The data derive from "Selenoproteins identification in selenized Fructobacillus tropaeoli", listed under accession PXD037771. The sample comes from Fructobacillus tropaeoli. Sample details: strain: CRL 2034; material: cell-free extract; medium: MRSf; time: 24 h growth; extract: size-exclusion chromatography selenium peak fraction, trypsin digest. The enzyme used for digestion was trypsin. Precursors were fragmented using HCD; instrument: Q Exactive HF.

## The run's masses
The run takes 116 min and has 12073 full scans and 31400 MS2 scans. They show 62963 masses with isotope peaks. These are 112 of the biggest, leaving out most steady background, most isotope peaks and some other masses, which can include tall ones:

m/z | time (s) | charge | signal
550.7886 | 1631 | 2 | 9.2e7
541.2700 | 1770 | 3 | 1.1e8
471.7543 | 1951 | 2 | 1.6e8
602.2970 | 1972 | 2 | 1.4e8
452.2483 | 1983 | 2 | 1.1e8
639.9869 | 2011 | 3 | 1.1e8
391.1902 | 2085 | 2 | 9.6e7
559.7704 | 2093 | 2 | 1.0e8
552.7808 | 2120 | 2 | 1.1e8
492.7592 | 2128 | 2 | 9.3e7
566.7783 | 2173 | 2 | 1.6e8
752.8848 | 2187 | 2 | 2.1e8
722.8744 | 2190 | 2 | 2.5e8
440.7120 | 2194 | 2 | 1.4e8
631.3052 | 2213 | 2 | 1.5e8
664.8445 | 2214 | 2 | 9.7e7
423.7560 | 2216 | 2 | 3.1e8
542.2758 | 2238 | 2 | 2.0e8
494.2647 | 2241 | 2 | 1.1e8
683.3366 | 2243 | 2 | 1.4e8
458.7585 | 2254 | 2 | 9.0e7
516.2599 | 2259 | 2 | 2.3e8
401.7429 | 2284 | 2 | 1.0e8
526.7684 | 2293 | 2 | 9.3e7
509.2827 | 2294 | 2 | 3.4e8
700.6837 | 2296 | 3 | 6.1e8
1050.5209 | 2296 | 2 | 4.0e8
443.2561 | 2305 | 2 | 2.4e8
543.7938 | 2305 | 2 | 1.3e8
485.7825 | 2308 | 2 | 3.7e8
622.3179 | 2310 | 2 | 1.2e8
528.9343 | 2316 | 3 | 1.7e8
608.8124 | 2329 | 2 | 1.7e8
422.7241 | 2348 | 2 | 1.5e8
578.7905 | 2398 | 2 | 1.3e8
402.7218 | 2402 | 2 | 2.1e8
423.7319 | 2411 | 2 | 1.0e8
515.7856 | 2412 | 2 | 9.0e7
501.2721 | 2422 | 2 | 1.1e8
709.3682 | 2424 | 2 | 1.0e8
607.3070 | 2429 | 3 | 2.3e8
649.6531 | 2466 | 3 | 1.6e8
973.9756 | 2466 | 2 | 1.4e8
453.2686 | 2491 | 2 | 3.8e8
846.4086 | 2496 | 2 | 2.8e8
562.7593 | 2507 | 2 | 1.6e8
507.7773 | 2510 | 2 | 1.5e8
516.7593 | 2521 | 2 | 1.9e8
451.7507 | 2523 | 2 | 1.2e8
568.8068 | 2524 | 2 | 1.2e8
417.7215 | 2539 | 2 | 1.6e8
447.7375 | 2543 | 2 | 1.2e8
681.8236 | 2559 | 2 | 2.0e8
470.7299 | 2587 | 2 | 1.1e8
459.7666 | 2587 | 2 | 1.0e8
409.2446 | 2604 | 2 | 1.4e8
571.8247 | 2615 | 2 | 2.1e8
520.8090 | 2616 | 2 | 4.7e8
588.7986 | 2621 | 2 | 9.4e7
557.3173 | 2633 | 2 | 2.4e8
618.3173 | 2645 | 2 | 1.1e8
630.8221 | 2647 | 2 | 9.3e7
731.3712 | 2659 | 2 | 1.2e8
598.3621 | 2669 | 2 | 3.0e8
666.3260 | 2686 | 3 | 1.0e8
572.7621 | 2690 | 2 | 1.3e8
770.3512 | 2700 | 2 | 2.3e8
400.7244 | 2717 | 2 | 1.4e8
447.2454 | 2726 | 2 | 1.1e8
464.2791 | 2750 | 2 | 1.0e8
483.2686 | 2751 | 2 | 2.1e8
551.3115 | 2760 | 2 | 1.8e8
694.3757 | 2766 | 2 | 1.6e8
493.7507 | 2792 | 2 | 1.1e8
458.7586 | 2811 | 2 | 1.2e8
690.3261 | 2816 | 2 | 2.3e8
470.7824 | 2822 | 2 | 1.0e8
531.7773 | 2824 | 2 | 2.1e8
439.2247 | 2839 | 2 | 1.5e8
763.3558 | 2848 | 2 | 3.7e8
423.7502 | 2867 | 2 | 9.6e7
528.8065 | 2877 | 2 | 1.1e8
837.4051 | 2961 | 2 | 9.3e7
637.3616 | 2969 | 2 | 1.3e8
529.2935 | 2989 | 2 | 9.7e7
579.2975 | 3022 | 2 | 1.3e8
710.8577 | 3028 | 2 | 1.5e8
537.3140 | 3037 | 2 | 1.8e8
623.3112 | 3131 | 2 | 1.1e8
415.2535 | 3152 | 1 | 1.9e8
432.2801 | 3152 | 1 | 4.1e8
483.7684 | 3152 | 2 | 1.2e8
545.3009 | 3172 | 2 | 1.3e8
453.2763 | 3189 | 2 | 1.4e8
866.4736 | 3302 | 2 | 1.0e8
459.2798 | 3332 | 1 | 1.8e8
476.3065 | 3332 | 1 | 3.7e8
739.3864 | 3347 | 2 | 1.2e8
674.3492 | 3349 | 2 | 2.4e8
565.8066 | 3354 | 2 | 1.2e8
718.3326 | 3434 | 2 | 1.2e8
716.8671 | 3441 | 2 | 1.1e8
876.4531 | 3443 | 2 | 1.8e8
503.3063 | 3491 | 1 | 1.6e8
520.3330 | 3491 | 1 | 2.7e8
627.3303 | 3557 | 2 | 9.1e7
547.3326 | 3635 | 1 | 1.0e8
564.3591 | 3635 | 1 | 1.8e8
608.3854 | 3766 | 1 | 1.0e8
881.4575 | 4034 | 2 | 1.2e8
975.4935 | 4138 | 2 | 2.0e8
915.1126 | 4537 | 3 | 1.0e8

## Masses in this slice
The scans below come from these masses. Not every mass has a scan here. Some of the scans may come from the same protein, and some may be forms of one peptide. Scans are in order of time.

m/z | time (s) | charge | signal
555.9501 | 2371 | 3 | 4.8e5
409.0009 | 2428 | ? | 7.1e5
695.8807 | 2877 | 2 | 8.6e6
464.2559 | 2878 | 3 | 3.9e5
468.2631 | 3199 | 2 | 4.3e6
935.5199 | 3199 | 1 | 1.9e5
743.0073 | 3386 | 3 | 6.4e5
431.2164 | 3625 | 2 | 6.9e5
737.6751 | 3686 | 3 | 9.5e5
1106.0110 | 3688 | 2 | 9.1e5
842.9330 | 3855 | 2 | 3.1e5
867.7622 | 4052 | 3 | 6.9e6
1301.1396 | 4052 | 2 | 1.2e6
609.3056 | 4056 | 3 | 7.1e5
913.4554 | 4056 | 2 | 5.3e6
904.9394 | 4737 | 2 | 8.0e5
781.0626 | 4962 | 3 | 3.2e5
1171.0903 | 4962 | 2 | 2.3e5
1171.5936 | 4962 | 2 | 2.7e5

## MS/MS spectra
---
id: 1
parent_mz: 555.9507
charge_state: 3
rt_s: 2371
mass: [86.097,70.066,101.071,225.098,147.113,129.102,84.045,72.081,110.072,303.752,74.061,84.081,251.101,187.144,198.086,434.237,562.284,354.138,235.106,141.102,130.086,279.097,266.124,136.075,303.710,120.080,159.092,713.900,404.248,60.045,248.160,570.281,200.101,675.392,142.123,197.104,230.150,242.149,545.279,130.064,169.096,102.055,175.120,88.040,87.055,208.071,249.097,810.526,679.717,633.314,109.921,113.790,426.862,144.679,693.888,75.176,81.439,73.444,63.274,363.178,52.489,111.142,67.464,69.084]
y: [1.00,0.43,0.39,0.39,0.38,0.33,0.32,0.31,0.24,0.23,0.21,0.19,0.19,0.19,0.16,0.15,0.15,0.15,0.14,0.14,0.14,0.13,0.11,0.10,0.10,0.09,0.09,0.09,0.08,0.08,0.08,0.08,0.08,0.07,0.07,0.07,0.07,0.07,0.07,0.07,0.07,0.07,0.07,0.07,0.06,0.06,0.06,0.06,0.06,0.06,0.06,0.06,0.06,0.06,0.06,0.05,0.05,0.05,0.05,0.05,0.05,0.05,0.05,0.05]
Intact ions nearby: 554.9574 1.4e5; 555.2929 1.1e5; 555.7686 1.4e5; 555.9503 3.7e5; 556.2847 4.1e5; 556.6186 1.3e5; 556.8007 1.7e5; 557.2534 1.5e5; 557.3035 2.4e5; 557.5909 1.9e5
Marked peaks:
147.113: y1 +K
74.061: y1(2+)
248.160: y2 +T
434.237: y3 +W
675.392: y5 +IQ
169.096: b2 +AP
562.284: b5 +QHQ
633.314: b6 +A
129.102: y1-18
130.086: y1-17
230.150: y2-18
545.279: y4-17
141.102: a2
363.178: PQH internal
70.066: Imm-P
84.045: Imm-E-18
84.081: Imm-K-17
86.097: Imm-L/I
101.071: Imm-Q
102.055: Imm-E
110.072: Imm-H
159.092: Imm-W
Peptide candidates: {"APQHQAQETIQWTK": "99%"}
From: Acetyl esterase/lipase (Aes) (R53137_KAKDMLNK_00007, A0ABM9ML42)

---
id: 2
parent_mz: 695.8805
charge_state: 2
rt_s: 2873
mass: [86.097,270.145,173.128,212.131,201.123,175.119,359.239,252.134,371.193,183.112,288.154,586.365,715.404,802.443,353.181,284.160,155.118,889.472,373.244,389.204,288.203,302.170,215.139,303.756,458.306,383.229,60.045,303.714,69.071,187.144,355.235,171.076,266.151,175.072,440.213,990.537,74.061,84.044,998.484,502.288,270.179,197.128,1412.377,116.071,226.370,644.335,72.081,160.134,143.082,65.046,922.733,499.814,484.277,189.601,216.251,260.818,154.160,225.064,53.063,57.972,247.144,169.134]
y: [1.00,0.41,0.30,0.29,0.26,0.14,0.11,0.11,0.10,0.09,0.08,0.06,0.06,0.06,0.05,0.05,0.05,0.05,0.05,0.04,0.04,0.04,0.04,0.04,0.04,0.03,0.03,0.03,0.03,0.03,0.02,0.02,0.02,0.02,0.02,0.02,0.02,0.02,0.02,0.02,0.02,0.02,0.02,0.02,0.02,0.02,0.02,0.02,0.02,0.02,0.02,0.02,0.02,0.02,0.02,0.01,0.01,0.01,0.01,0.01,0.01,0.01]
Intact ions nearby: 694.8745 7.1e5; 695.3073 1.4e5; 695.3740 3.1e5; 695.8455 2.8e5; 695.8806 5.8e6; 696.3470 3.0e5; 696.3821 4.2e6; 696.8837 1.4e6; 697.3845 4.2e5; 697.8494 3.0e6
Marked peaks:
175.119: y1 +R
288.203: y2 +L
359.239: y3 +A
458.306: y4 +V
586.365: y5 +Q
715.404: y6 +E
802.443: y7 +S
889.472: y8 +S
201.123: b2 +IS
288.154: b3 +S
502.288: b5 +LT
183.112: b2-18
270.145: b3-18
383.229: b4-18
484.277: b5-18
173.128: a2
175.072: SS internal
187.144: LT-28 internal
197.128: LT-18 internal
215.139: LT internal
284.160: SLT-18 internal
302.170: SLT internal
389.204: SSLT internal
60.045: Imm-S
72.081: Imm-V
74.061: Imm-T
84.044: Imm-E-18
86.097: Imm-L/I
Peptide candidates: {"ISSLTSSEQVALR": "99%"}
From: Contains 4VR domain (FTRO_0013440, A0A3F3H134)

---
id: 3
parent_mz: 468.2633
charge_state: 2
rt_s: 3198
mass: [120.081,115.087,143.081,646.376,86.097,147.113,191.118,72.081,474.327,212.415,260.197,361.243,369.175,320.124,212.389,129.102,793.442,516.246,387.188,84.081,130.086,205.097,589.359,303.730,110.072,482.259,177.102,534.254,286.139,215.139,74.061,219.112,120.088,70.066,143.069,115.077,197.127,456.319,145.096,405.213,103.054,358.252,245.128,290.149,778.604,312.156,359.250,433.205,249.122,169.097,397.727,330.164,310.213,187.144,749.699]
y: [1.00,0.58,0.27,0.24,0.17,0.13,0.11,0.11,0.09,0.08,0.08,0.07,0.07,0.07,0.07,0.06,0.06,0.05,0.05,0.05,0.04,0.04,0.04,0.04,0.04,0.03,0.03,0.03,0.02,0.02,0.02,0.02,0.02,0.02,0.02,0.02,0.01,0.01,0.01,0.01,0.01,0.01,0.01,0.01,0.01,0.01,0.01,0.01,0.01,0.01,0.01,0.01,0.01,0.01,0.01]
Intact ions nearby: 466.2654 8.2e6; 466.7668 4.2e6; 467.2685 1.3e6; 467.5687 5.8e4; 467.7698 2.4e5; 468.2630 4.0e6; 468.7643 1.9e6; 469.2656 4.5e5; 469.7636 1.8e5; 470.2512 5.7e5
Marked peaks:
147.113: y1 +K
260.197: y2 +I
361.243: y3 +T
474.327: y4 +L
589.359: y5 +D
646.376: y6 +G
793.442: y7 +F
143.081: b2 +AA
290.149: b3 +F
129.102: y1-18
130.086: y1-17
456.319: y4-18
115.087: a2
177.102: FG-28 internal
187.144: LT-28 internal
191.118: AF-28 internal
197.127: LT-18 internal
205.097: FG internal
215.139: LT internal
219.112: AF internal
286.139: GDL internal
312.156: DLT-18 internal
320.124: FGD internal
330.164: DLT internal
387.188: GDLT internal
433.205: FGDL internal
74.061: Imm-T
84.081: Imm-K-17
86.097: Imm-L/I
120.081: Imm-F
Peptide candidates: {"AAFGDLTIK": "99%"}
From: Contains 4VR domain (FTRO_0013440, A0A3F3H134)

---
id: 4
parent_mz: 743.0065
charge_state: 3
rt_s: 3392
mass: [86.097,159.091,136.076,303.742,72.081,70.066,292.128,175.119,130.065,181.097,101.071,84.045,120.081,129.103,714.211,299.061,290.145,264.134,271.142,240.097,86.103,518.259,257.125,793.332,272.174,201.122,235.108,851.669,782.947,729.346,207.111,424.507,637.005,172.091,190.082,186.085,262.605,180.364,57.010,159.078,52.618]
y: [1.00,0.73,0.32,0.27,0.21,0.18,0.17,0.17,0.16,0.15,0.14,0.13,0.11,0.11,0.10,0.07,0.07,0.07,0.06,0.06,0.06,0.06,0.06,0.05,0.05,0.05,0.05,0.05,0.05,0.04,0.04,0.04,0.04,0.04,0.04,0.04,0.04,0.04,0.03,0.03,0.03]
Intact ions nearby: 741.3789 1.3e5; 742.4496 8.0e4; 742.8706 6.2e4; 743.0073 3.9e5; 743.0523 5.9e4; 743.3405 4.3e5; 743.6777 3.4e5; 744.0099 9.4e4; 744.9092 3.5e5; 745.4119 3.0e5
Marked peaks:
175.119: y1 +R
290.145: y2 +D
518.259: y4 +VE
292.128: b2 +YQ
264.134: a2
201.122: LS internal
257.125: QQ internal
72.081: Imm-V
84.045: Imm-E-18
86.097: Imm-L/I
101.071: Imm-Q
136.076: Imm-Y
159.091: Imm-W
Peptide candidates: {"YQSGDQQQWLLSGAM(+15.99)VEDR": "60%"}
From: Contains 4VR domain (FTRO_0013440, A0A3F3H134), if the peptide is right

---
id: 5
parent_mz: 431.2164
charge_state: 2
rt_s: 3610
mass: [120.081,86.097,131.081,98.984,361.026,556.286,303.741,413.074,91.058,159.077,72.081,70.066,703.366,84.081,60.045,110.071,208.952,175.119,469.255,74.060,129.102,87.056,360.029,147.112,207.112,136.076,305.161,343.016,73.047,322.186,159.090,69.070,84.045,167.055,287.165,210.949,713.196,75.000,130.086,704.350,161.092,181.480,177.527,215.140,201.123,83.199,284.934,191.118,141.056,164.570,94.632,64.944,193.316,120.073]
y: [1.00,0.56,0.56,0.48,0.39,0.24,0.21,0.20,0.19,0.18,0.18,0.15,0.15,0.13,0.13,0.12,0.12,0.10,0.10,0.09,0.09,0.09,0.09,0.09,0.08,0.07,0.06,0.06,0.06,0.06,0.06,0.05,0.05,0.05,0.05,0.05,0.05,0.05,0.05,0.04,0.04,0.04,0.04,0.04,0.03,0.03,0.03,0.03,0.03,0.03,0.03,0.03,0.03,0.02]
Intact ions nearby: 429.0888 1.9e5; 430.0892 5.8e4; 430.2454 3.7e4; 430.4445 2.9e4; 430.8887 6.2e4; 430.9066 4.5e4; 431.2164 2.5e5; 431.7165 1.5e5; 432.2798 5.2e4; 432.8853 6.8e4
Marked peaks:
175.119: y1 +R
322.186: y2 +F
469.255: y3 +F
556.286: y4 +S
703.366: y5 +F
159.077: b2 +SA
305.161: y2-17
60.045: a1
131.081: a2
120.081: Imm-F
Peptide candidates: {"SAFSFFR": "95%"}
From: Contains 4VR domain (FTRO_0013440, A0A3F3H134)

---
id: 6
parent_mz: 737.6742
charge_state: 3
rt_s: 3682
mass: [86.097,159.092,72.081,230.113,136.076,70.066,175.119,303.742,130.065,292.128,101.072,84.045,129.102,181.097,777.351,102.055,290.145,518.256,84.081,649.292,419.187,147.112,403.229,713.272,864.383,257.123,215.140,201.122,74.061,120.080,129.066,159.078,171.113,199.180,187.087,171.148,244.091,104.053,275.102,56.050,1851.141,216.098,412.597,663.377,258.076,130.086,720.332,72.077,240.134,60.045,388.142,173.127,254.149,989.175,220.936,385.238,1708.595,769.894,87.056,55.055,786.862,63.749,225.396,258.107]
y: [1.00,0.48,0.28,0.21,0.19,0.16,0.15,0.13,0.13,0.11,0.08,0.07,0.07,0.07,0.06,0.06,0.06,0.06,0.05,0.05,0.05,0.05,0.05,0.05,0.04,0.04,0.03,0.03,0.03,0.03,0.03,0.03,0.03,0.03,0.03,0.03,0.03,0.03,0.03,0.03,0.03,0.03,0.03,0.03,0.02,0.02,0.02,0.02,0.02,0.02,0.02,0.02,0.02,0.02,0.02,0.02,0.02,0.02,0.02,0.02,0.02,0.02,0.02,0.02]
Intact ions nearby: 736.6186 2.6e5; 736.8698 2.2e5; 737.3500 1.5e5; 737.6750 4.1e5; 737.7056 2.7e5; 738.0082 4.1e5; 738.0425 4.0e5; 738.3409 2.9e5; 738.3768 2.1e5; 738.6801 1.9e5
Marked peaks:
175.119: y1 +R
290.145: y2 +D
419.187: y3 +E
518.256: y4 +V
649.292: y5 +M
720.332: y6 +A
777.351: y7 +G
864.383: y8 +S
292.128: b2 +YQ
275.102: b2-17
129.066: GA internal
173.127: LS-28 internal
201.122: LS internal
216.098: QS internal
244.091: DQ internal
257.123: QQ internal
388.142: QSGD internal
60.045: Imm-S
72.081: Imm-V
84.045: Imm-E-18
86.097: Imm-L/I
101.072: Imm-Q
102.055: Imm-E
104.053: Imm-M
136.076: Imm-Y
159.092: Imm-W
Peptide candidates: {"YQSGDQQQWLLSGAMVEDR": "99%"}
From: Contains 4VR domain (FTRO_0013440, A0A3F3H134)

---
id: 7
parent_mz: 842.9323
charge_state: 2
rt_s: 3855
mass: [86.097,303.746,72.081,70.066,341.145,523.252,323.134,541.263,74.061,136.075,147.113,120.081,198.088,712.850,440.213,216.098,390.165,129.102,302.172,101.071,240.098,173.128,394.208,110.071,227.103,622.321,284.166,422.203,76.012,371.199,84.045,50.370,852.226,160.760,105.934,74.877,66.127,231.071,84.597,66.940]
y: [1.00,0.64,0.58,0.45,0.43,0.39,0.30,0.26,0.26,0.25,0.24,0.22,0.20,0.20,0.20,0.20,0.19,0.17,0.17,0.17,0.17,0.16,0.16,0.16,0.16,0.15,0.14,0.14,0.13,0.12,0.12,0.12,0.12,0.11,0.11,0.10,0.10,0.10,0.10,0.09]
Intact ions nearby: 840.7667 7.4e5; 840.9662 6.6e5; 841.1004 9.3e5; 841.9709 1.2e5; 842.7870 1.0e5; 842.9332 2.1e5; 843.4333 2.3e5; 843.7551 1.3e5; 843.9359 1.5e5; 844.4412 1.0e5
Marked peaks:
147.113: y1 +K
371.199: y3 +SH
240.098: b2 +(-17.03)-QQ
341.145: b3 +T
440.213: b4 +V
541.263: b5 +T
129.102: y1-18
323.134: b3-18
422.203: b4-18
523.252: b5-18
622.321: b6-18
84.045: a1
302.172: TVT internal
72.081: Imm-V
74.061: Imm-T
86.097: Imm-L/I
101.071: Imm-Q
110.071: Imm-H
Peptide candidates: {"(-17.03)-QQTVTVTILTDMSHK": "99%"}
From: Contains 4VR domain (FTRO_0013440, A0A3F3H134)

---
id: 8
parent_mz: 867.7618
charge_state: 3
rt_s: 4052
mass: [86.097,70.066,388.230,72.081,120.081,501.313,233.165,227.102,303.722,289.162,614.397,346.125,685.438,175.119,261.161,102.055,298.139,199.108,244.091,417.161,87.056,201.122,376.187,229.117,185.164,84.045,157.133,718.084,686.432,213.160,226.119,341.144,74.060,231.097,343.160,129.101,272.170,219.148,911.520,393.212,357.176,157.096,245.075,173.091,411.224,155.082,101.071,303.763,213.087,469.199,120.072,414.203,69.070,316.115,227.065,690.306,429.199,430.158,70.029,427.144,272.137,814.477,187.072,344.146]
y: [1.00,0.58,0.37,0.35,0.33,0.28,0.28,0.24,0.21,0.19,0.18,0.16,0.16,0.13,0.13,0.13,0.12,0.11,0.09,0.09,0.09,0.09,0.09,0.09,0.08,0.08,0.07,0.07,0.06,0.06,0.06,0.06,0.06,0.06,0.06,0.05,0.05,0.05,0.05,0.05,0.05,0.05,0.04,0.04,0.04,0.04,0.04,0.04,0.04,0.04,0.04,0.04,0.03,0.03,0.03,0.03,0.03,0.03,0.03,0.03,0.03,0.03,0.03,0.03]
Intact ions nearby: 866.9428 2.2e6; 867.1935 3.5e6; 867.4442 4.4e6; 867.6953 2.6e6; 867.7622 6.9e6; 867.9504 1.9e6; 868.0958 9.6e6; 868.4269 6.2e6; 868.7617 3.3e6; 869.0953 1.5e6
Marked peaks:
175.119: y1 +R
289.162: y2 +N
388.230: y3 +V
501.313: y4 +I
614.397: y5 +L
685.438: y6 +A
814.477: y7 +E
261.161: b2 +FL
376.187: b3 +D
690.306: b6 +QGE
272.137: y2-17
233.165: a2
155.082: AT-18 internal
173.091: AT internal
185.164: IV-28 internal
187.072: GE internal
199.108: PE-28 internal
201.122: LD-28 internal
213.087: TE-18 internal
213.160: IV internal
227.065: ED-18 internal
227.102: PE internal
229.117: LD internal
231.097: TE internal
244.091: DQ internal
245.075: ED internal
298.139: PEA internal
316.115: GEE internal
341.144: NPE internal
343.160: IDN internal
344.146: DID internal
346.125: TED internal
357.176: LDQ internal
411.224: PEAL internal
417.161: ATED internal
429.199: GEEI internal
430.158: DQGE internal
70.066: Imm-P
72.081: Imm-V
74.060: Imm-T
84.045: Imm-E-18
86.097: Imm-L/I
87.056: Imm-N
101.071: Imm-Q
102.055: Imm-E
120.081: Imm-F
Peptide candidates: {"FLDQGEEIATEDIDNPEALIVNR": "99%"}
From: Contains 4VR domain (FTRO_0013440, A0A3F3H134)

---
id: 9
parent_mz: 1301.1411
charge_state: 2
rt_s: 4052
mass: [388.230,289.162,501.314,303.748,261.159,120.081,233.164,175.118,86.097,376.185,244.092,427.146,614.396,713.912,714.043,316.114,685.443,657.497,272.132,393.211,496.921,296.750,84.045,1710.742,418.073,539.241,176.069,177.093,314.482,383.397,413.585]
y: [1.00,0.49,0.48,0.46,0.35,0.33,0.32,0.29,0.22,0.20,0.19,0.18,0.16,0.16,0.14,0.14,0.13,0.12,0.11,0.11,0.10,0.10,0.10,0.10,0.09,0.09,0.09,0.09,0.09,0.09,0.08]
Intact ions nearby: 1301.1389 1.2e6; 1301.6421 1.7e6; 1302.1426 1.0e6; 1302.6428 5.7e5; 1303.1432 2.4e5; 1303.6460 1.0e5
The same neutral mass as scan 8, in a different charge state and at about the same time. Shared peaks include that scan's b2, b3, y1, y2, y3, y4, y5 and y6.
Marked peaks:
175.118: y1 +R
289.162: y2 +N
388.230: y3 +V
501.314: y4 +I
614.396: y5 +L
685.443: y6 +A
261.159: b2 +FL
376.185: b3 +D
272.132: y2-17
233.164: a2
244.092: DQ internal
316.114: GEE internal
84.045: Imm-E-18
86.097: Imm-L/I
120.081: Imm-F
Peptide candidates: {"FLDQGEEIATEDIDNPEALIVNR": "90%"}
From: Contains 4VR domain (FTRO_0013440, A0A3F3H134)

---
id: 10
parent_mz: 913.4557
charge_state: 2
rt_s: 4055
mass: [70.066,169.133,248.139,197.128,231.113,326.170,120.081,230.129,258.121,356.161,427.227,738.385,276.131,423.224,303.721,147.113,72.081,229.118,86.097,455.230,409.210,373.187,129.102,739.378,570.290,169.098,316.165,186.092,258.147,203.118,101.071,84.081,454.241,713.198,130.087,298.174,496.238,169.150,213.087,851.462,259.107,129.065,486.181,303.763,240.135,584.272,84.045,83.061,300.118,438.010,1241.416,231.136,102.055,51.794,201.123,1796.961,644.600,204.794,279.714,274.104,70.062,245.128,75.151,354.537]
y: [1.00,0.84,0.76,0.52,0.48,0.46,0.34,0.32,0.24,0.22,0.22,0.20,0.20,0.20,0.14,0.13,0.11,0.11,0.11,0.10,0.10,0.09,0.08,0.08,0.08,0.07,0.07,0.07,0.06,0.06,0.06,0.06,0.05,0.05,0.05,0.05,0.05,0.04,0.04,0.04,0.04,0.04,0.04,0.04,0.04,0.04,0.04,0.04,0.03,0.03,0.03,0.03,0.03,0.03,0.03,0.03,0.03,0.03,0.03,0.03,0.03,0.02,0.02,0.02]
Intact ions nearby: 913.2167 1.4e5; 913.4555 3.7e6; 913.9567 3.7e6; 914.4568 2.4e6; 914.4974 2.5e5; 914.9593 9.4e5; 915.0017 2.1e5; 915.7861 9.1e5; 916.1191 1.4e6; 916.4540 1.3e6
Marked peaks:
147.113: y1 +K
423.224: y3 +FE
570.290: y4 +F
738.385: y6 +PA
851.462: y7 +L
276.131: b2 +QF
373.187: b3 +P
129.102: y1-18
130.087: y1-17
258.147: y2-18
258.121: b2-18
259.107: b2-17
356.161: b3-17
454.241: b4-18
455.230: b4-17
584.272: b5-17
101.071: a1
248.139: a2
169.098: PA internal
169.133: PV-28 internal
197.128: PV internal
201.123: VE-28 internal
229.118: VE internal
245.128: FP internal
274.104: SAD internal
316.165: PAF internal
326.170: PVE internal
70.066: Imm-P
72.081: Imm-V
84.045: Imm-E-18
84.081: Imm-K-17
86.097: Imm-L/I
102.055: Imm-E
120.081: Imm-F
Peptide candidates: {"QFPVETSADLPAFFEK": "90%"}
From: Contains 4VR domain (FTRO_0013440, A0A3F3H134)

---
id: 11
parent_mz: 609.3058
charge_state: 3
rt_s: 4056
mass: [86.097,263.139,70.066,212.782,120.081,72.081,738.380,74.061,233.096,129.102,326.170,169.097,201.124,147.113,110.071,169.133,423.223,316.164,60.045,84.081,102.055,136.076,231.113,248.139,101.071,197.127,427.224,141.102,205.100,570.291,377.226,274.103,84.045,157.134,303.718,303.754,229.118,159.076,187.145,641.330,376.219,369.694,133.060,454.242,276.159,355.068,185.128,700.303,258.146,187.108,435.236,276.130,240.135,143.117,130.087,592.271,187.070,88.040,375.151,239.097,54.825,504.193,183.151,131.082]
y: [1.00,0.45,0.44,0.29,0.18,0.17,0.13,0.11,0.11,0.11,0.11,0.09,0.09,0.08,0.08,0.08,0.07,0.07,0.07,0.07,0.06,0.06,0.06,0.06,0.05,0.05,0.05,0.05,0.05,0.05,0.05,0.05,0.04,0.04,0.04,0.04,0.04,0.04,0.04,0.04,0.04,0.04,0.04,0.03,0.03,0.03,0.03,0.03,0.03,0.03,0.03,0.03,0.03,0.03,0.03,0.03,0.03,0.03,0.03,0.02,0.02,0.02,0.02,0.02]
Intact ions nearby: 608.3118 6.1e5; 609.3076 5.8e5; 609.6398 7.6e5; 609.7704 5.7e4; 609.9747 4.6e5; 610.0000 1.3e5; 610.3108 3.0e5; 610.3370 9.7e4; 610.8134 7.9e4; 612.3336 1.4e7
The same neutral mass as scan 10, at another charge and at about the same time. Recurring here: scan 10's b2, y1, y3, y4 and y6.
Marked peaks:
147.113: y1 +K
74.061: y1(2+)
276.159: y2 +E
423.223: y3 +F
570.291: y4 +F
641.330: y5 +A
738.380: y6 +P
369.694: y6(2+)
276.130: b2 +QF
129.102: y1-18
130.087: y1-17
258.146: y2-18
454.242: b4-18
101.071: a1
248.139: a2
131.082: SA-28 internal
141.102: PA-28 internal
159.076: SA internal
169.097: PA internal
169.133: PV-28 internal
187.070: AD internal
197.127: PV internal
201.124: VE-28 internal
229.118: VE internal
274.103: SAD internal
316.164: PAF internal
326.170: PVE internal
375.151: TSAD internal
60.045: Imm-S
70.066: Imm-P
72.081: Imm-V
84.045: Imm-E-18
84.081: Imm-K-17
86.097: Imm-L/I
88.040: Imm-D
102.055: Imm-E
120.081: Imm-F
Peptide candidates: {"QFPVETSADLPAFFEK": "90%"}
From: Contains 4VR domain (FTRO_0013440, A0A3F3H134)

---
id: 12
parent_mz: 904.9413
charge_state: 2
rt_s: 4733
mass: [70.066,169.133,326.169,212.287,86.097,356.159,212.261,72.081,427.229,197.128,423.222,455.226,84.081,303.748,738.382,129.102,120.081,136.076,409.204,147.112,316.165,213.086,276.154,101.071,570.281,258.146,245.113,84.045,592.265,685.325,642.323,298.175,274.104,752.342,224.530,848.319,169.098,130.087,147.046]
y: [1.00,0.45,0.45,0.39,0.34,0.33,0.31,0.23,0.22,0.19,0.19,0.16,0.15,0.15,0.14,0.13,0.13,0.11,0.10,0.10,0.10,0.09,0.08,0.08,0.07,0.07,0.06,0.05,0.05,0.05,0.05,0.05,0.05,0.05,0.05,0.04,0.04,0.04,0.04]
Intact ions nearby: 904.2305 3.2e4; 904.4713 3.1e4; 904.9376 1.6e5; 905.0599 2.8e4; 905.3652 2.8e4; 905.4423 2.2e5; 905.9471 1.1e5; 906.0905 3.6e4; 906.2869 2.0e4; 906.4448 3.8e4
Against scan 11, the neutral mass is about 17.03 Da lighter. Shared peaks include that scan's y1, y2, y3 and y6.
Marked peaks:
147.112: y1 +K
276.154: y2 +E
423.222: y3 +F
738.382: y6 +PAF
356.159: b3 +(-17.03)-QFP
455.226: b4 +V
685.325: b6 +ET
129.102: y1-18
130.087: y1-17
258.146: y2-18
84.045: a1
427.229: a4
169.098: PA internal
169.133: PV-28 internal
197.128: PV internal
274.104: SAD internal
316.165: PAF internal
326.169: PVE internal
70.066: Imm-P
72.081: Imm-V
84.081: Imm-K-17
86.097: Imm-L/I
101.071: Imm-Q
120.081: Imm-F
Peptide candidates: {"(-17.03)-QFPVETSADLPAFFEK": "90%"}
From: Contains 4VR domain (FTRO_0013440, A0A3F3H134)

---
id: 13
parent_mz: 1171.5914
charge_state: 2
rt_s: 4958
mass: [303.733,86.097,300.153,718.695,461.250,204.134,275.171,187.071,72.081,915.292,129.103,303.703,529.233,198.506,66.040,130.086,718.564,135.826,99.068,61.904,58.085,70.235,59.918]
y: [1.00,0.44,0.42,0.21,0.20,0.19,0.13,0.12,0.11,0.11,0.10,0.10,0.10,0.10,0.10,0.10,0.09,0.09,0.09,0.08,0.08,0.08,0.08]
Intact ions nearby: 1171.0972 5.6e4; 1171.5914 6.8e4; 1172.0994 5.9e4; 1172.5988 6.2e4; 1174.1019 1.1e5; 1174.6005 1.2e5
Marked peaks:
204.134: y2 +GK
275.171: y3 +A
461.250: y4 +W
187.071: b2 +DA
300.153: b3 +L
129.103: y1-18
130.086: y1-17
86.097: Imm-L/I
Peptide candidates: {"DALLANILTDDYANITYWAGK as its M+1 isotope": "90%"}
From: Contains 4VR domain (FTRO_0013440, A0A3F3H134)

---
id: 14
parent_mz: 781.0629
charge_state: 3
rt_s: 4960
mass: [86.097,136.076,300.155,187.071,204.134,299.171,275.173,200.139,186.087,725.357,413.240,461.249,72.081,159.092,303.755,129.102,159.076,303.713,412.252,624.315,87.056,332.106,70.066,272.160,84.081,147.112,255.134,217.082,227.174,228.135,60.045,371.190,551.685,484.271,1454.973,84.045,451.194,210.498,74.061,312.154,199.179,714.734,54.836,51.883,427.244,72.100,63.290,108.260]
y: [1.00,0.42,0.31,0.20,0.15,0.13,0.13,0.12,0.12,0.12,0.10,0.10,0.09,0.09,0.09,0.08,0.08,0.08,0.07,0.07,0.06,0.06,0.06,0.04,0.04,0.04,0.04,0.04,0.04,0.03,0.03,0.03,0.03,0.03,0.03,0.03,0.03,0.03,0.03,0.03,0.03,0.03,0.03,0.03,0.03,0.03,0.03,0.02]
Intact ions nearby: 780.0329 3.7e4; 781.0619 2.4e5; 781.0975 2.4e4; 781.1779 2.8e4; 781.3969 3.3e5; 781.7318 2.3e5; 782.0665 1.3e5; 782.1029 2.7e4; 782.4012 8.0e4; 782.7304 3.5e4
Marked peaks:
147.112: y1 +K
74.061: y1(2+)
204.134: y2 +G
275.173: y3 +A
461.249: y4 +W
624.315: y5 +Y
725.357: y6 +T
187.071: b2 +DA
300.155: b3 +L
413.240: b4 +L
484.271: b5 +A
129.102: y1-18
159.076: a2
272.160: a3
186.087: AN internal
199.179: LL-28 internal
200.139: NI-28 internal
217.082: TD internal
227.174: LL internal
228.135: NI internal
299.171: LAN internal
332.106: TDD internal
412.252: LLAN internal
451.194: TYW internal
84.081: Imm-K-17
86.097: Imm-L/I
87.056: Imm-N
136.076: Imm-Y
159.092: Imm-W
Peptide candidates: {"DALLANILTDDYANITYWAGK": "99%"}
From: Contains 4VR domain (FTRO_0013440, A0A3F3H134)

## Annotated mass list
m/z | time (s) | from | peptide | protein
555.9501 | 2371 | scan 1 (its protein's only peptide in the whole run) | APQHQAQETIQWTK | Acetyl esterase/lipase (Aes) (A0ABM9ML42) (rests on one peptide)
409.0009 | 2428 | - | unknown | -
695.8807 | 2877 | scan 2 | ISSLTSSEQVALR | Contains 4VR domain (A0A3F3H134)
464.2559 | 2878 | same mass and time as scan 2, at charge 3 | ISSLTSSEQVALR | Contains 4VR domain (A0A3F3H134)
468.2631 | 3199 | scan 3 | AAFGDLTIK | Contains 4VR domain (A0A3F3H134)
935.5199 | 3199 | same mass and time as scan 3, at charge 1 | AAFGDLTIK | Contains 4VR domain (A0A3F3H134)
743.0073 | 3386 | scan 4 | YQSGDQQQWLLSGAM(+15.99)VEDR (uncertain) | Contains 4VR domain (A0A3F3H134), if the peptide is right
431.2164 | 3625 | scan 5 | SAFSFFR | Contains 4VR domain (A0A3F3H134)
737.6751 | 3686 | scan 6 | YQSGDQQQWLLSGAMVEDR | Contains 4VR domain (A0A3F3H134)
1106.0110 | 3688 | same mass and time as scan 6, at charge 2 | YQSGDQQQWLLSGAMVEDR | Contains 4VR domain (A0A3F3H134)
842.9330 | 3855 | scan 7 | (-17.03)-QQTVTVTILTDMSHK | Contains 4VR domain (A0A3F3H134)
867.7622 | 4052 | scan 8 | FLDQGEEIATEDIDNPEALIVNR | Contains 4VR domain (A0A3F3H134)
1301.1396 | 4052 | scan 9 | FLDQGEEIATEDIDNPEALIVNR | Contains 4VR domain (A0A3F3H134)
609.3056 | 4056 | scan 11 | QFPVETSADLPAFFEK | Contains 4VR domain (A0A3F3H134)
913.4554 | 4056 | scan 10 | QFPVETSADLPAFFEK | Contains 4VR domain (A0A3F3H134)
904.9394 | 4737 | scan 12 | (-17.03)-QFPVETSADLPAFFEK | Contains 4VR domain (A0A3F3H134)
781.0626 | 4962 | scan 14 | DALLANILTDDYANITYWAGK | Contains 4VR domain (A0A3F3H134)
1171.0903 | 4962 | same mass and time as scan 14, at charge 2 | DALLANILTDDYANITYWAGK | Contains 4VR domain (A0A3F3H134)
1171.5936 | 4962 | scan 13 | DALLANILTDDYANITYWAGK as its M+1 isotope | Contains 4VR domain (A0A3F3H134)

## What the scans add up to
- Scans 2, 3, 5, 6, 7, 8, 9, 10, 11, 12, 13 and 14: 8 peptides of Contains 4VR domain (FTRO_0013440, A0A3F3H134). These scans cover residues 26-46, 51-94, 132-159, 162-184 and 288-294 of its 375 residues. Scan 4 may belong here too.